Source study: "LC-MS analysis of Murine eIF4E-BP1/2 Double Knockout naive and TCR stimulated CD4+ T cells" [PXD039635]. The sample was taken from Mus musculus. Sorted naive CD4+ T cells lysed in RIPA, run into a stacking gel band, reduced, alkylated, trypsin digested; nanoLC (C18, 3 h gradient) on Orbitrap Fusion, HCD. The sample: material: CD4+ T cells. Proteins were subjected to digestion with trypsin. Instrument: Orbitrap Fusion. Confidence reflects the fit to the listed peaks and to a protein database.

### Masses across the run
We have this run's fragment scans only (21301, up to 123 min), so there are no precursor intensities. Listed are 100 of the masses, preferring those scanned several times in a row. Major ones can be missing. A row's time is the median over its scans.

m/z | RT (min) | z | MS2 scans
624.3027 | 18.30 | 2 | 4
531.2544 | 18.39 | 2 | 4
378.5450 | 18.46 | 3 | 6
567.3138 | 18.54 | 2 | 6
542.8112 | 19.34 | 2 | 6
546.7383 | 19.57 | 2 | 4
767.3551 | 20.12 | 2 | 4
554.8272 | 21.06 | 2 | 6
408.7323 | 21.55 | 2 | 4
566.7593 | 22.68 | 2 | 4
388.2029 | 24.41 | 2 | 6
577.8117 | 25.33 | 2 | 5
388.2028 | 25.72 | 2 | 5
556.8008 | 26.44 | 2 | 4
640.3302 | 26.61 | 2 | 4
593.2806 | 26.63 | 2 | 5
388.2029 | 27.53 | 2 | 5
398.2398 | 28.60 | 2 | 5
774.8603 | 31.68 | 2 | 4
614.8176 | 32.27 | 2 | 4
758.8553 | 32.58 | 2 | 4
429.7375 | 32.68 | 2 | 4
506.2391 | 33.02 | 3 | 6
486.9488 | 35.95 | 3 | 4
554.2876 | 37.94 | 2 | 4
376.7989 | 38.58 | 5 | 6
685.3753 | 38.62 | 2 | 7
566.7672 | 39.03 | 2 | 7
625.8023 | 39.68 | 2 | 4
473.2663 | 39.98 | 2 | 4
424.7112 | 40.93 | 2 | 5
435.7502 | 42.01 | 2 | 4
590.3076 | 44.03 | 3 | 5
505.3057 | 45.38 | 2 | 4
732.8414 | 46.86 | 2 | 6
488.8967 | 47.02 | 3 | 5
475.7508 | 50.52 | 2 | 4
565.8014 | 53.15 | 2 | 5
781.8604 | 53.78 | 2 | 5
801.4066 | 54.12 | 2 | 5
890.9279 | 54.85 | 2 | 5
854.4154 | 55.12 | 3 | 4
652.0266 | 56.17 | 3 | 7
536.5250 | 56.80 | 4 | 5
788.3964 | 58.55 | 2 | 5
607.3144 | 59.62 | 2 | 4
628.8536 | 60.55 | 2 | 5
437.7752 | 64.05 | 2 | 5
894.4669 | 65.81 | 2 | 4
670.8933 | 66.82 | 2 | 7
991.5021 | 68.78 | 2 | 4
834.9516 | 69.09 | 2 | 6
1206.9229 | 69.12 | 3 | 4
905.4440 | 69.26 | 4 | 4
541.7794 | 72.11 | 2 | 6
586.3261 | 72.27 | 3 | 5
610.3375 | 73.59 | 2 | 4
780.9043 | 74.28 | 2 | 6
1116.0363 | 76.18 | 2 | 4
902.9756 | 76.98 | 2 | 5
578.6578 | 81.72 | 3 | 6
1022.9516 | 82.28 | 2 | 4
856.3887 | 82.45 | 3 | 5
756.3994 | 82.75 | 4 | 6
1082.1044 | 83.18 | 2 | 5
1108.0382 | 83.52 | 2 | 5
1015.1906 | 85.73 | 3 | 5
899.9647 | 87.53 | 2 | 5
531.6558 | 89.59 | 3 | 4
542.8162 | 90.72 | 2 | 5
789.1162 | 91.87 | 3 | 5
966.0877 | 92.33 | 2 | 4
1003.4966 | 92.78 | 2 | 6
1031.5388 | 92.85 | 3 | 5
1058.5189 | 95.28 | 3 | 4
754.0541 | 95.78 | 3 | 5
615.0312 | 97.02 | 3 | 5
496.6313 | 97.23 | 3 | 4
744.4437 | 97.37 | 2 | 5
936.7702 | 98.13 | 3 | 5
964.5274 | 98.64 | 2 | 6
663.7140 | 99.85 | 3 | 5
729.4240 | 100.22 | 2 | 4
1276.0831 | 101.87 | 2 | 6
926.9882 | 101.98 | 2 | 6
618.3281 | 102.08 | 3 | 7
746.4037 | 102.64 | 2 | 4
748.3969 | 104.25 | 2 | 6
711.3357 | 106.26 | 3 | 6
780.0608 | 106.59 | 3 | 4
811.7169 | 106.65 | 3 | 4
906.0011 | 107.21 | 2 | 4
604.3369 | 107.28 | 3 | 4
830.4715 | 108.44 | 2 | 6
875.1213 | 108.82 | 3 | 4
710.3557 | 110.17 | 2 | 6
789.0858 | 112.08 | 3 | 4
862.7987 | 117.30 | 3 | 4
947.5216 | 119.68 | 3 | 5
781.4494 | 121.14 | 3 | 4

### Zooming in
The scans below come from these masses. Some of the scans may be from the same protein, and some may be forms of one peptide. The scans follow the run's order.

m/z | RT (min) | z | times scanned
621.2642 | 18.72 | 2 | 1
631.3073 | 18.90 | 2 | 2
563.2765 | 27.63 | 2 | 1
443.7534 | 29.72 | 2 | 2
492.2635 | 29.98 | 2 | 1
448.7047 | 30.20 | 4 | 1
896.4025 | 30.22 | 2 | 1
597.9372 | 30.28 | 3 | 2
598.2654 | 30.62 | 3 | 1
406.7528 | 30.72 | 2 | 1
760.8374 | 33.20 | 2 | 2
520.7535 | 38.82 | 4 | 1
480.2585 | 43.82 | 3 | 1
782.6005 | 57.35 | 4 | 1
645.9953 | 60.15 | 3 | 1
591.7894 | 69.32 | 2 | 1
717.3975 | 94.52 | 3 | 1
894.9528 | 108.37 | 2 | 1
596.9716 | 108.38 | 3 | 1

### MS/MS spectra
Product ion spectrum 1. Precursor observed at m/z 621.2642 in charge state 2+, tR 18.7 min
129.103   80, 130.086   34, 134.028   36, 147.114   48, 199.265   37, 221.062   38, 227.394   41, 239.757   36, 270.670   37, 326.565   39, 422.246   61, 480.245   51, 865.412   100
Sequence: C[+58.0055]SQSNNQFQK, probability 90%
Protein: Active breakpoint cluster region-related protein (Abr, Q5SSL4)
Labelled peaks: 129.10 y1-H2O | 130.09 y1-NH3 | 134.03 a1 | 147.11 y1 | 221.06 a2 | 422.25 y3 | 865.41 y7

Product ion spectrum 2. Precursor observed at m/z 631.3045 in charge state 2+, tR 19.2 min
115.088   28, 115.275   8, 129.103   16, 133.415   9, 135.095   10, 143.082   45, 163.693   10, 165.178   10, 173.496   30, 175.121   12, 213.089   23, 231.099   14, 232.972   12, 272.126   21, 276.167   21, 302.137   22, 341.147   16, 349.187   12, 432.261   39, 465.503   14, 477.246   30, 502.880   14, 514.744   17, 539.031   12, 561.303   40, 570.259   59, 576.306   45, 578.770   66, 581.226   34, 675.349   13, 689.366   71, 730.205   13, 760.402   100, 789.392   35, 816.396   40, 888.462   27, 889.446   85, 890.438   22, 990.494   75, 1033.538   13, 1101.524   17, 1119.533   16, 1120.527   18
Sequence: AAETEAQEGVTR, probability 99%
Protein: Biorientation of chromosomes in cell division protein 1-like 1 (Bod1l, E9Q6J5)
Labelled peaks: 115.09 a2 | 143.08 b2 | 175.12 y1 | 213.09 internal-ET-H2O | 231.10 internal-ET | 272.13 b3 | 276.17 y2 | 302.14 internal-AET | 432.26 y4 | 561.30 y5 | 689.37 y6 | 760.40 y7 | 889.45 y8 | 990.49 y9 | 1101.52 y10-H2O | 1119.53 y10 | 1120.53 y10 M+1

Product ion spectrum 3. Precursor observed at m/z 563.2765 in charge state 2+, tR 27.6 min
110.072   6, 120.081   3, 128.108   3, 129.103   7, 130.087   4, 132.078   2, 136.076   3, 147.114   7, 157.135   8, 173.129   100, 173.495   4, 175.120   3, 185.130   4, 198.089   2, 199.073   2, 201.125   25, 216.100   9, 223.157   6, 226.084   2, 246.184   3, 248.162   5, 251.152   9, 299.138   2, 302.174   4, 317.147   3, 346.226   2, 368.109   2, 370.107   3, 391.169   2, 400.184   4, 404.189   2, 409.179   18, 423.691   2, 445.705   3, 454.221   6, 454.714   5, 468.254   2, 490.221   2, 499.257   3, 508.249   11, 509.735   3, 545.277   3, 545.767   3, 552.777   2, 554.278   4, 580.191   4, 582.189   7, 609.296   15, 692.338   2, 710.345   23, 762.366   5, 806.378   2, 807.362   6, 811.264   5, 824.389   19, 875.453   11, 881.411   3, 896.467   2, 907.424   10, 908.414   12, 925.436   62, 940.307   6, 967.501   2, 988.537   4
Sequence: SITNTTVC[+58.0055]TK, probability 99%
Protein: Splicing factor 1 (Sf1, Q64213)
Labelled peaks: 129.10 y1-H2O | 130.09 y1-NH3 | 147.11 y1 | 173.13 a2 | 198.09 internal-TN-H2O | 201.13 b2 | 216.10 internal-TN | 248.16 y2 | 299.14 internal-TNT-H2O | 302.17 b3 | 317.15 internal-TNT | 391.17 y3-H2O | 409.18 y3 | 454.22 y8-H2O^2 | 499.26 b5-H2O | 508.25 y4 | 554.28 p-H2O^2 | 609.30 y5 | 692.34 y6-H2O | 710.35 y6 | 806.38 y7-H2O | 807.36 y7-NH3 | 824.39 y7 | 907.42 y8-H2O | 908.41 y8-NH3 | 925.44 y8

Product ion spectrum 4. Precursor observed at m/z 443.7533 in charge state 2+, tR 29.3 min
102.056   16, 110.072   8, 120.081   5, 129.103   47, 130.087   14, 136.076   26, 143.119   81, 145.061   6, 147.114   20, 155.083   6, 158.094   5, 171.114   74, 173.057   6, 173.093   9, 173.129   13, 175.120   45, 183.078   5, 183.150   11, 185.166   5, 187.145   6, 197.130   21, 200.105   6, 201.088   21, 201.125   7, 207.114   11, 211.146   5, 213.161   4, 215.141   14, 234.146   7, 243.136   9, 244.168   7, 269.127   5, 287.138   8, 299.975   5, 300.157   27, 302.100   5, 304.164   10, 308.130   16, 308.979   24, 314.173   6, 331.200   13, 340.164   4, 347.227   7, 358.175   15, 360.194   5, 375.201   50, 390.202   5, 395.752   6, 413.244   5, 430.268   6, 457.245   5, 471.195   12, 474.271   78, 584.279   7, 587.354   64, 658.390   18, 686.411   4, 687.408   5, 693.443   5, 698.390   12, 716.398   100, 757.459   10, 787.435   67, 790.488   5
Sequence: VAEIVAER, probability 99%
Protein: GTPase IMAP family member 1 (Gimap1, P70224)
Labelled peaks: 102.06 immonium E | 143.12 a2 | 158.09 y1-NH3 | 171.11 b2 | 173.09 internal-AE-CO | 175.12 y1 | 183.08 internal-AE-H2O | 185.17 internal-IV-CO | 201.09 internal-AE | 213.16 internal-IV | 215.14 internal-EI-CO | 243.14 internal-EI | 287.14 y2-NH3 | 300.16 b3 | 304.16 y2 | 314.17 internal-AEI | 358.18 y3-NH3 | 375.20 y3 | 413.24 b4 | 457.25 y4-NH3 | 474.27 y4 | 587.35 y5 | 698.39 y6-H2O | 716.40 y6 | 787.44 y7

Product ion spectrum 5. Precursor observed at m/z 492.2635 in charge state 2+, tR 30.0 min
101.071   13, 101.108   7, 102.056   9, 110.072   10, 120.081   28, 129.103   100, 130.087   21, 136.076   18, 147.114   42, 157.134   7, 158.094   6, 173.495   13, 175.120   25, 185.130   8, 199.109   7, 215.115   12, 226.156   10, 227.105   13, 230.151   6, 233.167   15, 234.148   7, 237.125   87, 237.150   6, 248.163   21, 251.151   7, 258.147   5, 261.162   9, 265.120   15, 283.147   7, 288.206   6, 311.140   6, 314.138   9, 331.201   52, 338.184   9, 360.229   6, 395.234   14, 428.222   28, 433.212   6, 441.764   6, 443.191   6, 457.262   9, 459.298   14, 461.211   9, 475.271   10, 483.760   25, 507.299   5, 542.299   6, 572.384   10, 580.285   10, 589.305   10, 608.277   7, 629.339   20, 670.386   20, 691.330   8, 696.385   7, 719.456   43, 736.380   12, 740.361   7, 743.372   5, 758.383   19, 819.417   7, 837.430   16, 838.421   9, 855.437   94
Sequence: KPESFFTK, probability 99%
Protein: SUMO-activating enzyme subunit 1 (Sae1, Q9R1T2)
Labelled peaks: 101.11 a1 | 102.06 immonium E | 120.08 immonium F | 129.10 y1-H2O | 130.09 y1-NH3 | 147.11 y1 | 226.16 b2 | 230.15 y2-H2O | 248.16 y2 | 314.14 internal-PES | 395.23 y3 | 428.22 y7^2 | 461.21 internal-PESF | 483.76 p-NH3^2 | 542.30 y4 | 589.31 b5 | 608.28 internal-PESFF | 629.34 y5 | 736.38 b6 | 740.36 y6-H2O | 758.38 y6 | 819.42 b7-H2O | 837.43 b7 | 855.44 y7

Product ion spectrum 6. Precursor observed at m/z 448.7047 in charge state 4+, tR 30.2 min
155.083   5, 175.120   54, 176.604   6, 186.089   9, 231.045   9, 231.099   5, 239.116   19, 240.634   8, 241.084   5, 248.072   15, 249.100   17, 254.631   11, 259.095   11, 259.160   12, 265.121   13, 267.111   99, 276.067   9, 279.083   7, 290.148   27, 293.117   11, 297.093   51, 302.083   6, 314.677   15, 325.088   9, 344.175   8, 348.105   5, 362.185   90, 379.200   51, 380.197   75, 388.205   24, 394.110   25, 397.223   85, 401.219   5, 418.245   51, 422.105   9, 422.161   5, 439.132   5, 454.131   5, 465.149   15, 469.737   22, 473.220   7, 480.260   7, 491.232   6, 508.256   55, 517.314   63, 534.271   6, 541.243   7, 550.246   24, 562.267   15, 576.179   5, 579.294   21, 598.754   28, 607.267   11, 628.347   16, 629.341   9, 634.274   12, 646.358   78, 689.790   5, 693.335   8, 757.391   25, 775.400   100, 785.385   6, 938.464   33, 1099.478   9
Sequence: HELQANC[+58.0055]YEEVKDR, probability 99%
Protein: Cofilin-1 (Cfl1, P18760)
Labelled peaks: 175.12 y1 | 186.09 internal-AN | 231.10 internal-EE-CO | 239.12 a2 | 241.08 internal-EE-H2O | 248.07 internal-NC[+58.0055]-CO | 249.10 b2-H2O | 254.63 b4^2 | 259.10 internal-EE | 259.16 y4^2 | 265.12 internal-YE-CO | 267.11 b2 | 276.07 internal-NC[+58.0055] | 290.15 y2 | 293.12 internal-YE | 297.09 internal-C[+58.0055]Y-CO | 314.68 y5-H2O^2 | 325.09 internal-C[+58.0055]Y | 362.19 b3-H2O | 379.20 y6-H2O^2 | 380.20 b3 | 388.21 y6^2 | 401.22 y3-NH3 | 418.25 y3 | 422.16 internal-YEE | 439.13 internal-NC[+58.0055]Y | 454.13 internal-C[+58.0055]YE | 469.74 y7^2 | 480.26 a4 | 491.23 b4-NH3 | 508.26 b4 | 517.31 y4 | 541.24 y8-H2O^2 | 550.25 y8^2 | 562.27 b5-NH3 | 579.29 b5 | 598.75 y9-NH3^2 | 607.27 y9^2 | 628.35 y5-H2O | 634.27 y10-NH3^2 | 646.36 y5 | 693.34 b6 | 757.39 y6-H2O | 775.40 y6 | 938.46 y7 | 1099.48 y8

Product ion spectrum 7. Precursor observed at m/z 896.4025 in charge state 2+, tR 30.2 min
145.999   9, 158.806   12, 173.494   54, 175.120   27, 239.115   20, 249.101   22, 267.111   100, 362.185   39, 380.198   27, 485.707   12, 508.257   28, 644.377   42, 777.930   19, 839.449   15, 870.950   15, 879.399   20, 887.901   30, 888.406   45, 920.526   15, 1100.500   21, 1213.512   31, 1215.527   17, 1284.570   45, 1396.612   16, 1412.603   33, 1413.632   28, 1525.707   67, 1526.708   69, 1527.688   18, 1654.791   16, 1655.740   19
Same neutral mass as scan 6, in a different charge state and at about the same time. Recurring here: scan 6's b2, b3, b4 and y1.
Sequence: HELQANC[+58.0055]YEEVKDR, probability 90%
Protein: Cofilin-1 (Cfl1, P18760)
Labelled peaks: 175.12 y1 | 239.12 a2 | 249.10 b2-H2O | 267.11 b2 | 362.19 b3-H2O | 380.20 b3 | 508.26 b4 | 887.90 p-NH3^2 | 888.41 p-NH3^2 M+1 | 1213.51 y9 | 1284.57 y10 | 1412.60 y11 | 1525.71 y12 | 1526.71 y12 M+1

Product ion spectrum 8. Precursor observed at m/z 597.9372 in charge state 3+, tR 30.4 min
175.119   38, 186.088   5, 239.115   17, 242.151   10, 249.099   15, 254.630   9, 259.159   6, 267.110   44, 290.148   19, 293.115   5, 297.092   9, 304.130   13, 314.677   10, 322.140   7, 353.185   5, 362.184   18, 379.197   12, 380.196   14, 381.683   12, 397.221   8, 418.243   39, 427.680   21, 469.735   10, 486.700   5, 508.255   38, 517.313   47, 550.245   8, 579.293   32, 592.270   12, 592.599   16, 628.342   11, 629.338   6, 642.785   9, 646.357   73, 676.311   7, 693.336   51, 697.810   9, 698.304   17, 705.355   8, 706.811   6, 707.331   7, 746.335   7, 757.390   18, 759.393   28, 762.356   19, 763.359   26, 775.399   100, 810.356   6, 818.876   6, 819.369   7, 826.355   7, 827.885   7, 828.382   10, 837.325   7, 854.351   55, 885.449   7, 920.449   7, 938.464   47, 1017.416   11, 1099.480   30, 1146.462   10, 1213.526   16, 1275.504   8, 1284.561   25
The same neutral mass as scan 6, in a different charge state and at about the same time. Recurring here: scan 6's y4, y4^2, y5, y6, y7, y7^2, y8 and y8^2.
Sequence: HELQANC[+58.0055]YEEVKDR, probability 99%
Protein: Cofilin-1 (Cfl1, P18760)
Labelled peaks: 175.12 y1 | 186.09 internal-AN | 239.12 a2 | 242.15 internal-LQ | 249.10 b2-H2O | 254.63 b4^2 | 259.16 y4^2 | 267.11 b2 | 290.15 y2 | 293.12 internal-YE | 314.68 y5-H2O^2 | 362.18 b3-H2O | 379.20 y6-H2O^2 | 380.20 b3 | 418.24 y3 | 427.68 b7^2 | 469.74 y7^2 | 508.26 b4 | 517.31 y4 | 550.25 y8^2 | 579.29 b5 | 592.27 p-NH3^3 | 628.34 y5-H2O | 642.79 y10^2 | 646.36 y5 | 676.31 b6-NH3 | 693.34 b6 | 697.81 y11-H2O^2 | 698.30 y11-NH3^2 | 706.81 y11^2 | 757.39 y6-H2O | 763.36 y12^2 | 775.40 y6 | 818.88 y13-H2O^2 | 819.37 y13-NH3^2 | 826.36 a7 | 827.89 y13^2 | 828.38 y13^2 M+1 | 837.33 b7-NH3 | 854.35 b7 | 920.45 y7-H2O | 938.46 y7 | 1017.42 b8 | 1099.48 y8 | 1146.46 b9 | 1213.53 y9 | 1275.50 b10 | 1284.56 y10

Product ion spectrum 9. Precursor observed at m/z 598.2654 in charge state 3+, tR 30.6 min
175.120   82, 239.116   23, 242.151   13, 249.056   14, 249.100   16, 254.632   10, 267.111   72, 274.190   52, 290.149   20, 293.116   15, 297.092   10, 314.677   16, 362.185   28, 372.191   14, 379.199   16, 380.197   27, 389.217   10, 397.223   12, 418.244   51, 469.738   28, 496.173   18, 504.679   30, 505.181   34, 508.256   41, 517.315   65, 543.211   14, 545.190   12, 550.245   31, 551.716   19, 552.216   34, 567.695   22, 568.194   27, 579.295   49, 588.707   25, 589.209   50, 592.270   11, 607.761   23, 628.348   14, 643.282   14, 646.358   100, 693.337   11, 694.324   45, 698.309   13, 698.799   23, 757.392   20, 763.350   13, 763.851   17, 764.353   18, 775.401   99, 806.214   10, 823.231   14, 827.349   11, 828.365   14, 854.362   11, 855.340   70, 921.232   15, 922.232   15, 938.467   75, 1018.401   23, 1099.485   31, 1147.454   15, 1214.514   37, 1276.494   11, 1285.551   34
Against scan 7, the neutral mass is about 0.98 Da heavier. Shared peaks include scan 7's b2, b3, b4 and y1. Shifted by that mass: scan 7's y9 to 1214.51, y10 to 1285.55.
Sequence: HELQAN[+0.9840]C[+58.0055]YEEVKDR, probability 99%
Protein: Cofilin-1 (Cfl1, P18760)
Labelled peaks: 175.12 y1 | 239.12 a2 | 242.15 internal-LQ | 249.10 b2-H2O | 254.63 b4^2 | 267.11 b2 | 290.15 y2 | 293.12 internal-YE | 314.68 y5-H2O^2 | 362.19 b3-H2O | 379.20 y6-H2O^2 | 380.20 b3 | 418.24 y3 | 469.74 y7^2 | 508.26 b4 | 517.32 y4 | 550.25 y8^2 | 579.30 b5 | 592.27 p-H2O^3 | 607.76 y9^2 | 628.35 y5-H2O | 643.28 y10^2 | 646.36 y5 | 694.32 b6 | 698.31 y11-H2O^2 | 698.80 y11-NH3^2 | 757.39 y6-H2O | 763.85 y12^2 | 764.35 y12^2 M+1 | 775.40 y6 | 827.35 a7 | 828.37 y13^2 | 855.34 b7 | 938.47 y7 | 1018.40 b8 | 1099.49 y8 | 1147.45 b9 | 1214.51 y9 | 1276.49 b10 | 1285.55 y10

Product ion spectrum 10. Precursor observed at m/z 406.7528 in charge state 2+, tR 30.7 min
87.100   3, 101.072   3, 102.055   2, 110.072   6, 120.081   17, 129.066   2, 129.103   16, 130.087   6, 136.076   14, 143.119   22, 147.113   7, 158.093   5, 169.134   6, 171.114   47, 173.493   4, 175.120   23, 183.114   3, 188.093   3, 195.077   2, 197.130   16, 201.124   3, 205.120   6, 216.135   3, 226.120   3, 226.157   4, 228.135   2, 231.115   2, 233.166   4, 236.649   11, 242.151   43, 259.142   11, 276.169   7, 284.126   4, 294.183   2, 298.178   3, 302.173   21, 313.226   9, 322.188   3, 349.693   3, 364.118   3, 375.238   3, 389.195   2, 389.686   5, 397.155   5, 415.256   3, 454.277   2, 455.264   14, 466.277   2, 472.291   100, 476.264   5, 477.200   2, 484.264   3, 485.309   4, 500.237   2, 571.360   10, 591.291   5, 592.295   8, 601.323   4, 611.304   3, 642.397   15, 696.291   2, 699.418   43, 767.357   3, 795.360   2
Sequence: LGAVPVTR, probability 99%
Protein: GTPase IMAP family member 1 (Gimap1, P70224)
Labelled peaks: 101.07 internal-GA-CO | 129.07 internal-GA | 143.12 a2 | 158.09 y1-NH3 | 169.13 internal-VP-CO | 171.11 b2 | 175.12 y1 | 183.11 internal-VT-H2O | 197.13 internal-VP | 201.12 internal-VT | 228.14 y4-NH3^2 | 236.65 y4^2 | 242.15 b3 | 259.14 y2-NH3 | 276.17 y2 | 298.18 internal-PVT | 375.24 y3 | 454.28 y4-H2O | 455.26 y4-NH3 | 472.29 y4 | 571.36 y5 | 642.40 y6 | 699.42 y7

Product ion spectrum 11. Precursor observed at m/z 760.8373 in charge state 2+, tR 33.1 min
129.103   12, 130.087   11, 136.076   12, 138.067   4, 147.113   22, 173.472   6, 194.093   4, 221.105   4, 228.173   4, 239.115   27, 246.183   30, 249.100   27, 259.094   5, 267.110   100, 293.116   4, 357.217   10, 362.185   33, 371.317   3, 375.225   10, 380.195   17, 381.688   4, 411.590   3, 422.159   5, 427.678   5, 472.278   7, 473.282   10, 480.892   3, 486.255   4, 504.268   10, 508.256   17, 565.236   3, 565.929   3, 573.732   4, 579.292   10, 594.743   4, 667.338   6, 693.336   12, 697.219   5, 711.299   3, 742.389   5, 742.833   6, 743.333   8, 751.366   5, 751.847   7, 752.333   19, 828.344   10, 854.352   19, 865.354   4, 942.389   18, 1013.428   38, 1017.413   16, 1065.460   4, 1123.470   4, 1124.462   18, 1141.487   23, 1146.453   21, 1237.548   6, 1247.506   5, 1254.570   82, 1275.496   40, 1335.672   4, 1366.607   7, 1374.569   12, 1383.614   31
Relative to scan 6, the neutral mass is about 271.13 Da lighter. Recurring here: that scan's b2, b3, b4, b5 and b6. Shifted by that mass: that scan's y3 to 147.11 (y1 here), y4 to 246.18 (y2 here), y5 to 375.23 (y3 here), y6 to 504.27 (y4 here), y7 to 667.34 (y5 here).
Sequence: HELQANC[+58.0055]YEEVK, probability 99%
Protein: Cofilin-1 (Cfl1, P18760)
Labelled peaks: 129.10 y1-H2O | 130.09 y1-NH3 | 136.08 immonium Y | 147.11 y1 | 228.17 y2-H2O | 239.12 a2 | 246.18 y2 | 249.10 b2-H2O | 259.09 internal-EE | 267.11 b2 | 293.12 internal-YE | 357.22 y3-H2O | 362.19 b3-H2O | 375.23 y3 | 380.20 b3 | 422.16 internal-YEE | 427.68 b7^2 | 486.26 y4-H2O | 504.27 y4 | 508.26 b4 | 573.73 b9^2 | 579.29 b5 | 667.34 y5 | 693.34 b6 | 752.33 p-NH3^2 | 828.34 y6 | 854.35 b7 | 942.39 y7 | 1013.43 y8 | 1017.41 b8 | 1123.47 y9-H2O | 1124.46 y9-NH3 | 1141.49 y9 | 1146.45 b9 | 1237.55 y10-NH3 | 1247.51 a10 | 1254.57 y10 | 1275.50 b10 | 1374.57 b11 | 1383.61 y11

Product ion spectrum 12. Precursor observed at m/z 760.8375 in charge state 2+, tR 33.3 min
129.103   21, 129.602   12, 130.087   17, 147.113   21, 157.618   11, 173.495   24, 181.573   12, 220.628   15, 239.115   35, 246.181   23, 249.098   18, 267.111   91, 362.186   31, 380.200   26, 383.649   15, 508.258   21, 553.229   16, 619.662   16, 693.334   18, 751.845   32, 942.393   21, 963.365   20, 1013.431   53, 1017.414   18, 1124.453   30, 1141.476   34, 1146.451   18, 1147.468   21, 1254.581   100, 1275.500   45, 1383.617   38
Same precursor as scan 11 and at about the same time. The peaks in common include scan 11's b10, y1, y2, y7, y8, y9, y10 and y11.
Sequence: HELQANC[+58.0055]YEEVK, probability 99%
Protein: Cofilin-1 (Cfl1, P18760)
Labelled peaks: 129.10 y1-H2O | 130.09 y1-NH3 | 147.11 y1 | 239.12 a2 | 246.18 y2 | 249.10 b2-H2O | 267.11 b2 | 362.19 b3-H2O | 380.20 b3 | 508.26 b4 | 693.33 b6 | 751.85 p-H2O^2 | 942.39 y7 | 1013.43 y8 | 1017.41 b8 | 1124.45 y9-NH3 | 1141.48 y9 | 1146.45 b9 | 1254.58 y10 | 1275.50 b10 | 1383.62 y11

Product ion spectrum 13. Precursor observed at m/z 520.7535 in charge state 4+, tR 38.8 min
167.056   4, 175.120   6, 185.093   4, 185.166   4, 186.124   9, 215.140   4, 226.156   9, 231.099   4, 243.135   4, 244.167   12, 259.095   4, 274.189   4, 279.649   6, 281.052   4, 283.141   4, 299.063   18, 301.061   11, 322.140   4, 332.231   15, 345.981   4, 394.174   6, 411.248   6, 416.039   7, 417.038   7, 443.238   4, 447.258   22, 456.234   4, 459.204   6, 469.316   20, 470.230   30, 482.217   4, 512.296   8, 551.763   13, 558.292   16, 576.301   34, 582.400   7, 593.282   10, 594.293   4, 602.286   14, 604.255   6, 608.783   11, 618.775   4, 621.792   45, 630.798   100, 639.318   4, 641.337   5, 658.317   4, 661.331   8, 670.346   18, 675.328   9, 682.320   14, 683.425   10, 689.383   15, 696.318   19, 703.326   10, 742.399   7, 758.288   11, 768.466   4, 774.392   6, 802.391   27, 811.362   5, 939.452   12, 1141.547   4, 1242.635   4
Sequence: RGQTC[+58.0055]VVHYTGMLEDGKK, probability 99%
Protein: Peptidyl-prolyl cis-trans isomerase FKBP1A (Fkbp1a, P26883)
Labelled peaks: 186.12 internal-GK | 215.14 internal-LE-CO | 243.14 internal-LE | 279.65 y5-H2O^2 | 322.14 internal-YTG | 332.23 y3 | 443.24 b4 | 447.26 y4 | 459.20 internal-HYTG | 470.23 b8^2 | 551.76 b9^2 | 558.29 y5-H2O | 576.30 y5 | 593.28 b10-H2O^2 | 602.29 b10^2 | 604.26 b5 | 621.79 b11-H2O^2 | 630.80 b11^2 | 675.33 a6 | 689.38 y6 | 696.32 b12^2 | 703.33 b6 | 774.39 a7 | 802.39 b7 | 939.45 b8

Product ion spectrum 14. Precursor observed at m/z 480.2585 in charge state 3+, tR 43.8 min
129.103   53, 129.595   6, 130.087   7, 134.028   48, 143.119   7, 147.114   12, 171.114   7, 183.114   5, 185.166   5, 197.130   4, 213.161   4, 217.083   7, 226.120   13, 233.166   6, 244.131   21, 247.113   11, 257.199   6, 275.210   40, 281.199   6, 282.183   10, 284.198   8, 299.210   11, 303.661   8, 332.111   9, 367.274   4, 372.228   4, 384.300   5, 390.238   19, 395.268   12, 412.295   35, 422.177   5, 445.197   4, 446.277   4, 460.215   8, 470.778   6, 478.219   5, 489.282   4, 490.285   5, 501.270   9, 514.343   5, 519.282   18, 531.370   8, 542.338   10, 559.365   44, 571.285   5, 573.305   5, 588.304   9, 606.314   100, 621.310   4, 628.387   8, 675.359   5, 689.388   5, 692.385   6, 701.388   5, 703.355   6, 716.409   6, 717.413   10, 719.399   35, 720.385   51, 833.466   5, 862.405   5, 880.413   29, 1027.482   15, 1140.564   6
Sequence: KAVLFC[+58.0055]LSEDKK, probability 99%
Protein: Cofilin-1 (Cfl1, P18760)
Labelled peaks: 129.10 y1-H2O | 129.60 y2-NH3^2 | 130.09 y1-NH3 | 143.12 internal-AV-CO | 147.11 y1 | 171.11 internal-AV | 183.11 b2-NH3 | 185.17 internal-VL-CO | 213.16 internal-VL | 217.08 internal-SE | 244.13 internal-DK | 257.20 y2-H2O | 275.21 y2 | 281.20 b3-H2O | 282.18 b3-NH3 | 284.20 internal-AVL | 299.21 b3 | 303.66 y5^2 | 332.11 internal-SED | 372.23 y3-H2O | 384.30 a4 | 390.24 y3 | 395.27 b4-NH3 | 412.30 b4 | 422.18 internal-LFC[+58.0055] | 445.20 internal-LSED | 501.27 y4-H2O | 519.28 y4 | 531.37 a5 | 542.34 b5-NH3 | 559.37 b5 | 588.30 y5-H2O | 606.31 y5 | 692.39 a6 | 701.39 y6-H2O | 703.36 b6-NH3 | 719.40 y6 | 720.39 b6 | 833.47 b7 | 862.41 y7-H2O | 880.41 y7 | 1027.48 y8 | 1140.56 y9

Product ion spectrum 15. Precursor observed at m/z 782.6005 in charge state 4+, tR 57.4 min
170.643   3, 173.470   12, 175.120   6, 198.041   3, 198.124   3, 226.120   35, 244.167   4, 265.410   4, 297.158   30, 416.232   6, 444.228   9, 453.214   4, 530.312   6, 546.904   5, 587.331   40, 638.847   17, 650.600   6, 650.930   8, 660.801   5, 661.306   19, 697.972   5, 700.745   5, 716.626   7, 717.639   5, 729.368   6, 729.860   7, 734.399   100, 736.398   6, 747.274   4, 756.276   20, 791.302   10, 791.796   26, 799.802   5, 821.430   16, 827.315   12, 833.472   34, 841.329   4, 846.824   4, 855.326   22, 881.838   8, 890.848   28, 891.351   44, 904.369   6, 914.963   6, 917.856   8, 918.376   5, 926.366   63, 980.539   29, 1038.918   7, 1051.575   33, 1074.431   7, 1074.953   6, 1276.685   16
Sequence: TPHGTSEEGHC[+58.0055]EEEQAAPQAFVFGQNLR, probability 90%
Protein: Ran-binding protein 3 (Ranbp3, Q9CT10)
Labelled peaks: 175.12 y1 | 198.12 internal-PQ-CO | 226.12 internal-PQ | 297.16 internal-APQ | 444.23 internal-PQAF | 530.31 y4 | 587.33 y5 | 638.85 y11^2 | 716.63 b20^3 | 734.40 y6 | 791.30 b14^2 | 833.47 y7 | 846.82 b15-NH3^2 | 855.33 b15^2 | 881.84 b16-H2O^2 | 890.85 b16^2 | 891.35 b16^2 M+1 | 917.86 b17-NH3^2 | 926.37 b17^2 | 980.54 y8 | 1038.92 b19^2 | 1051.58 y9 | 1074.43 b20^2 | 1276.69 y11

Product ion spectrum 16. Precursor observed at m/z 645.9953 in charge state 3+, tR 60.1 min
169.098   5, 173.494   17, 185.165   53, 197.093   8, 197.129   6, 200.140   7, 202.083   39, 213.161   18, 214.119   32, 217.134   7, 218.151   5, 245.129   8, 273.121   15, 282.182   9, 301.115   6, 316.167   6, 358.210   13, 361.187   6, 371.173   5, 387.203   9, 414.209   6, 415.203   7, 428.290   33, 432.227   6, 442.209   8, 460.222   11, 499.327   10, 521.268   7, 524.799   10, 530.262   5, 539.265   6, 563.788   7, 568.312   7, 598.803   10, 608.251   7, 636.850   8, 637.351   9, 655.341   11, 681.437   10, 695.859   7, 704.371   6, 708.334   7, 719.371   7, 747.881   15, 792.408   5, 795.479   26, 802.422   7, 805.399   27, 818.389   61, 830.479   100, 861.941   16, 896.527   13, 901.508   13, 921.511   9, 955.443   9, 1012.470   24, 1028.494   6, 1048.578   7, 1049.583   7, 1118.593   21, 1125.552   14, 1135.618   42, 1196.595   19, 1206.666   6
Sequence: VNIDGGAIALGHPLGASGC[+58.0055]R, probability 99%
Protein: Acetyl-CoA acetyltransferase, cytosolic (Acat2, Q8CAY6)
Labelled peaks: 197.09 b2-NH3 | 214.12 b2 | 273.12 internal-GASG | 301.12 internal-DGGA | 598.80 y12^2 | 608.25 y6 | 655.34 y13^2 | 719.37 y15^2 | 747.88 y16^2 | 792.41 b18-NH3^2 | 805.40 y17^2 | 818.39 y8 | 861.94 y18^2 | 955.44 y9 | 1012.47 y10 | 1118.59 b12 | 1125.55 y11 | 1196.60 y12

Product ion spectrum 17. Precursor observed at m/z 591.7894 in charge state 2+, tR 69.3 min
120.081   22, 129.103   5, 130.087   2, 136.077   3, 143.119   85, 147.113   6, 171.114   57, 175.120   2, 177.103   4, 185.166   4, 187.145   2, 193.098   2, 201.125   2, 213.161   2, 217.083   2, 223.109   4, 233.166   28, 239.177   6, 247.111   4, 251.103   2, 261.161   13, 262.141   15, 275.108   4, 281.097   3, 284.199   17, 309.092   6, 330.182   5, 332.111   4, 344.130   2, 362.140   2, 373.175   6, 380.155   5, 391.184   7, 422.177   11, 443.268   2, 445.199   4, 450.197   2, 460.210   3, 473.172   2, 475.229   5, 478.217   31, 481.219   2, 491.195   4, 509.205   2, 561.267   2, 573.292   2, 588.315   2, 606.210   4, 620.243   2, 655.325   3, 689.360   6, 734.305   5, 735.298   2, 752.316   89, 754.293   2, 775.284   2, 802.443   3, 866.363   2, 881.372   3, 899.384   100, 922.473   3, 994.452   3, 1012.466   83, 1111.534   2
Sequence: AVLFC[+58.0055]LSEDK, probability 99%
Protein: Cofilin-1 (Cfl1, P18760)
Labelled peaks: 120.08 immonium F | 129.10 y1-H2O | 130.09 y1-NH3 | 143.12 a2 | 147.11 y1 | 171.11 b2 | 185.17 internal-VL-CO | 201.13 internal-LS | 213.16 internal-VL | 217.08 internal-SE | 233.17 internal-LF-CO | 247.11 internal-C[+58.0055]L-CO | 261.16 internal-LF | 262.14 y2 | 275.11 internal-C[+58.0055]L | 281.10 internal-FC[+58.0055]-CO | 284.20 b3 | 309.09 internal-FC[+58.0055] | 332.11 internal-SED | 344.13 internal-C[+58.0055]LS-H2O | 362.14 internal-C[+58.0055]LS | 373.18 y3-H2O | 391.18 y3 | 422.18 internal-LFC[+58.0055] | 450.20 y7^2 | 460.21 y4-H2O | 478.22 y4 | 509.21 internal-FC[+58.0055]LS | 573.29 y5-H2O | 734.31 y6-H2O | 752.32 y6 | 881.37 y7-H2O | 899.38 y7 | 994.45 y8-H2O | 1012.47 y8 | 1111.53 y9

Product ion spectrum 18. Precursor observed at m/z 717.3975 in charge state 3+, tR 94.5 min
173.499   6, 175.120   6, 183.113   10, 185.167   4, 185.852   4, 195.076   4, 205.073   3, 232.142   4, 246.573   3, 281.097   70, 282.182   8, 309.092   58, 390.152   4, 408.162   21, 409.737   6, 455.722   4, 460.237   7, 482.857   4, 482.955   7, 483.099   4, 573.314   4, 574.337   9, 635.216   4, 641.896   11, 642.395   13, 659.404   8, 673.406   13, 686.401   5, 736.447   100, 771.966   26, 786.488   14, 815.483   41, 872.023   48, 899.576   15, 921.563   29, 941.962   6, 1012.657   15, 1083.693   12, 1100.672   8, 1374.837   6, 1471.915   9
Sequence: C[+58.0055]FVLSAPGPHALLLVTQLGR, probability 99%
Protein: GTPase IMAP family member 1 (Gimap1, P70224)
Labelled peaks: 175.12 y1 | 232.14 y2 | 281.10 a2 | 309.09 b2 | 390.15 b3-H2O | 408.16 b3 | 460.24 internal-PGPHA | 574.34 y5 | 659.40 y12^2 | 673.41 y6 | 736.45 y14^2 | 771.97 y15^2 | 786.49 y7 | 815.48 y16^2 | 872.02 y17^2 | 899.58 y8 | 921.56 y18^2 | 1012.66 y9 | 1083.69 y10 | 1374.84 y13

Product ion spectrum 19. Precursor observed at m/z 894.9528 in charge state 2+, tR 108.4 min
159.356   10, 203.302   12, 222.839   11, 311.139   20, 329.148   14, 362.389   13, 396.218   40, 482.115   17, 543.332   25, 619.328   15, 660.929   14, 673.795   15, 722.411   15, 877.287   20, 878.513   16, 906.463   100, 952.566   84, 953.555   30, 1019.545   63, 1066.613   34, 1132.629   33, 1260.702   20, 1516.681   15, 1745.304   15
Sequence: EAQAEQLLGMVAC[+58.0055]LVR, probability 90%
Protein: GTPase IMAP family member 1 (Gimap1, P70224)
Labelled peaks: 311.14 b3-H2O | 329.15 b3 | 619.33 y5 | 906.46 y8 | 1019.55 y9 | 1132.63 y10

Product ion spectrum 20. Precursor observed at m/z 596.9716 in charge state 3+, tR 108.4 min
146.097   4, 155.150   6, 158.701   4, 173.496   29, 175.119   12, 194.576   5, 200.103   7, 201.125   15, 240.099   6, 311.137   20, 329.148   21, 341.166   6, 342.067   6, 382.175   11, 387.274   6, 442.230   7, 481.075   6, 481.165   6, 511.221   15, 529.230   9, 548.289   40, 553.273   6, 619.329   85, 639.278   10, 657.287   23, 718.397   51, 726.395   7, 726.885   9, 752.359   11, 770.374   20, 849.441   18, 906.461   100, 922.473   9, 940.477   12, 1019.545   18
The same neutral mass as scan 19, in a different charge state and at about the same time. The peaks in common include scan 19's b3, y5, y8 and y9.
Sequence: EAQAEQLLGMVAC[+58.0055]LVR, probability 99%
Protein: GTPase IMAP family member 1 (Gimap1, P70224)
Labelled peaks: 175.12 y1 | 200.10 internal-AQ | 311.14 b3-H2O | 329.15 b3 | 382.18 b4-H2O | 387.27 y3 | 442.23 internal-AEQL | 511.22 b5-H2O | 529.23 b5 | 548.29 y4 | 619.33 y5 | 639.28 b6-H2O | 657.29 b6 | 718.40 y6 | 752.36 b7-H2O | 770.37 b7 | 849.44 y7 | 906.46 y8 | 922.47 b9-H2O | 940.48 b9 | 1019.55 y9

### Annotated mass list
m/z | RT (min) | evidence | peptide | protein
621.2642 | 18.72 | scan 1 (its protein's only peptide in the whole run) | C[+58.0055]SQSNNQFQK | Abr (rests on one peptide)
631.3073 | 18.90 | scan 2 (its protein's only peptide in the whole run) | AAETEAQEGVTR | Bod1l (rests on one peptide)
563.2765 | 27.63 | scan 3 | SITNTTVC[+58.0055]TK | Sf1
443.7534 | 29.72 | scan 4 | VAEIVAER | Gimap1
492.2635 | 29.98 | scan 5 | KPESFFTK | Sae1
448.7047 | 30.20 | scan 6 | HELQANC[+58.0055]YEEVKDR | Cfl1
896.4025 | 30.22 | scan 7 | HELQANC[+58.0055]YEEVKDR | Cfl1
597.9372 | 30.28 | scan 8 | HELQANC[+58.0055]YEEVKDR | Cfl1
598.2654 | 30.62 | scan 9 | HELQAN[+0.9840]C[+58.0055]YEEVKDR | Cfl1
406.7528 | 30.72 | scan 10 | LGAVPVTR | Gimap1
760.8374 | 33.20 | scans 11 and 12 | HELQANC[+58.0055]YEEVK | Cfl1
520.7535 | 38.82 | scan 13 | RGQTC[+58.0055]VVHYTGMLEDGKK | Fkbp1a
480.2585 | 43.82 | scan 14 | KAVLFC[+58.0055]LSEDKK | Cfl1
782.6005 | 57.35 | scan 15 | TPHGTSEEGHC[+58.0055]EEEQAAPQAFVFGQNLR | Ranbp3
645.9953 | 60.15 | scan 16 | VNIDGGAIALGHPLGASGC[+58.0055]R | Acat2
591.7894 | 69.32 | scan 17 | AVLFC[+58.0055]LSEDK | Cfl1
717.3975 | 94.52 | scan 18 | C[+58.0055]FVLSAPGPHALLLVTQLGR | Gimap1
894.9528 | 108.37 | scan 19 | EAQAEQLLGMVAC[+58.0055]LVR | Gimap1
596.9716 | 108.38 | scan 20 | EAQAEQLLGMVAC[+58.0055]LVR | Gimap1

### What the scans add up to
- Scans 4, 10, 18, 19 and 20: 4 peptides of GTPase IMAP family member 1 (Gimap1, P70224). These scans cover residues 33-40, 80-99, 174-189 and 219-226 of its 277 residues.
- Scans 6, 7, 8, 9, 11, 12, 14 and 17: 4 peptides of Cofilin-1 (Cfl1, P18760). These scans cover residues 34-45 and 133-146 of its 166 residues.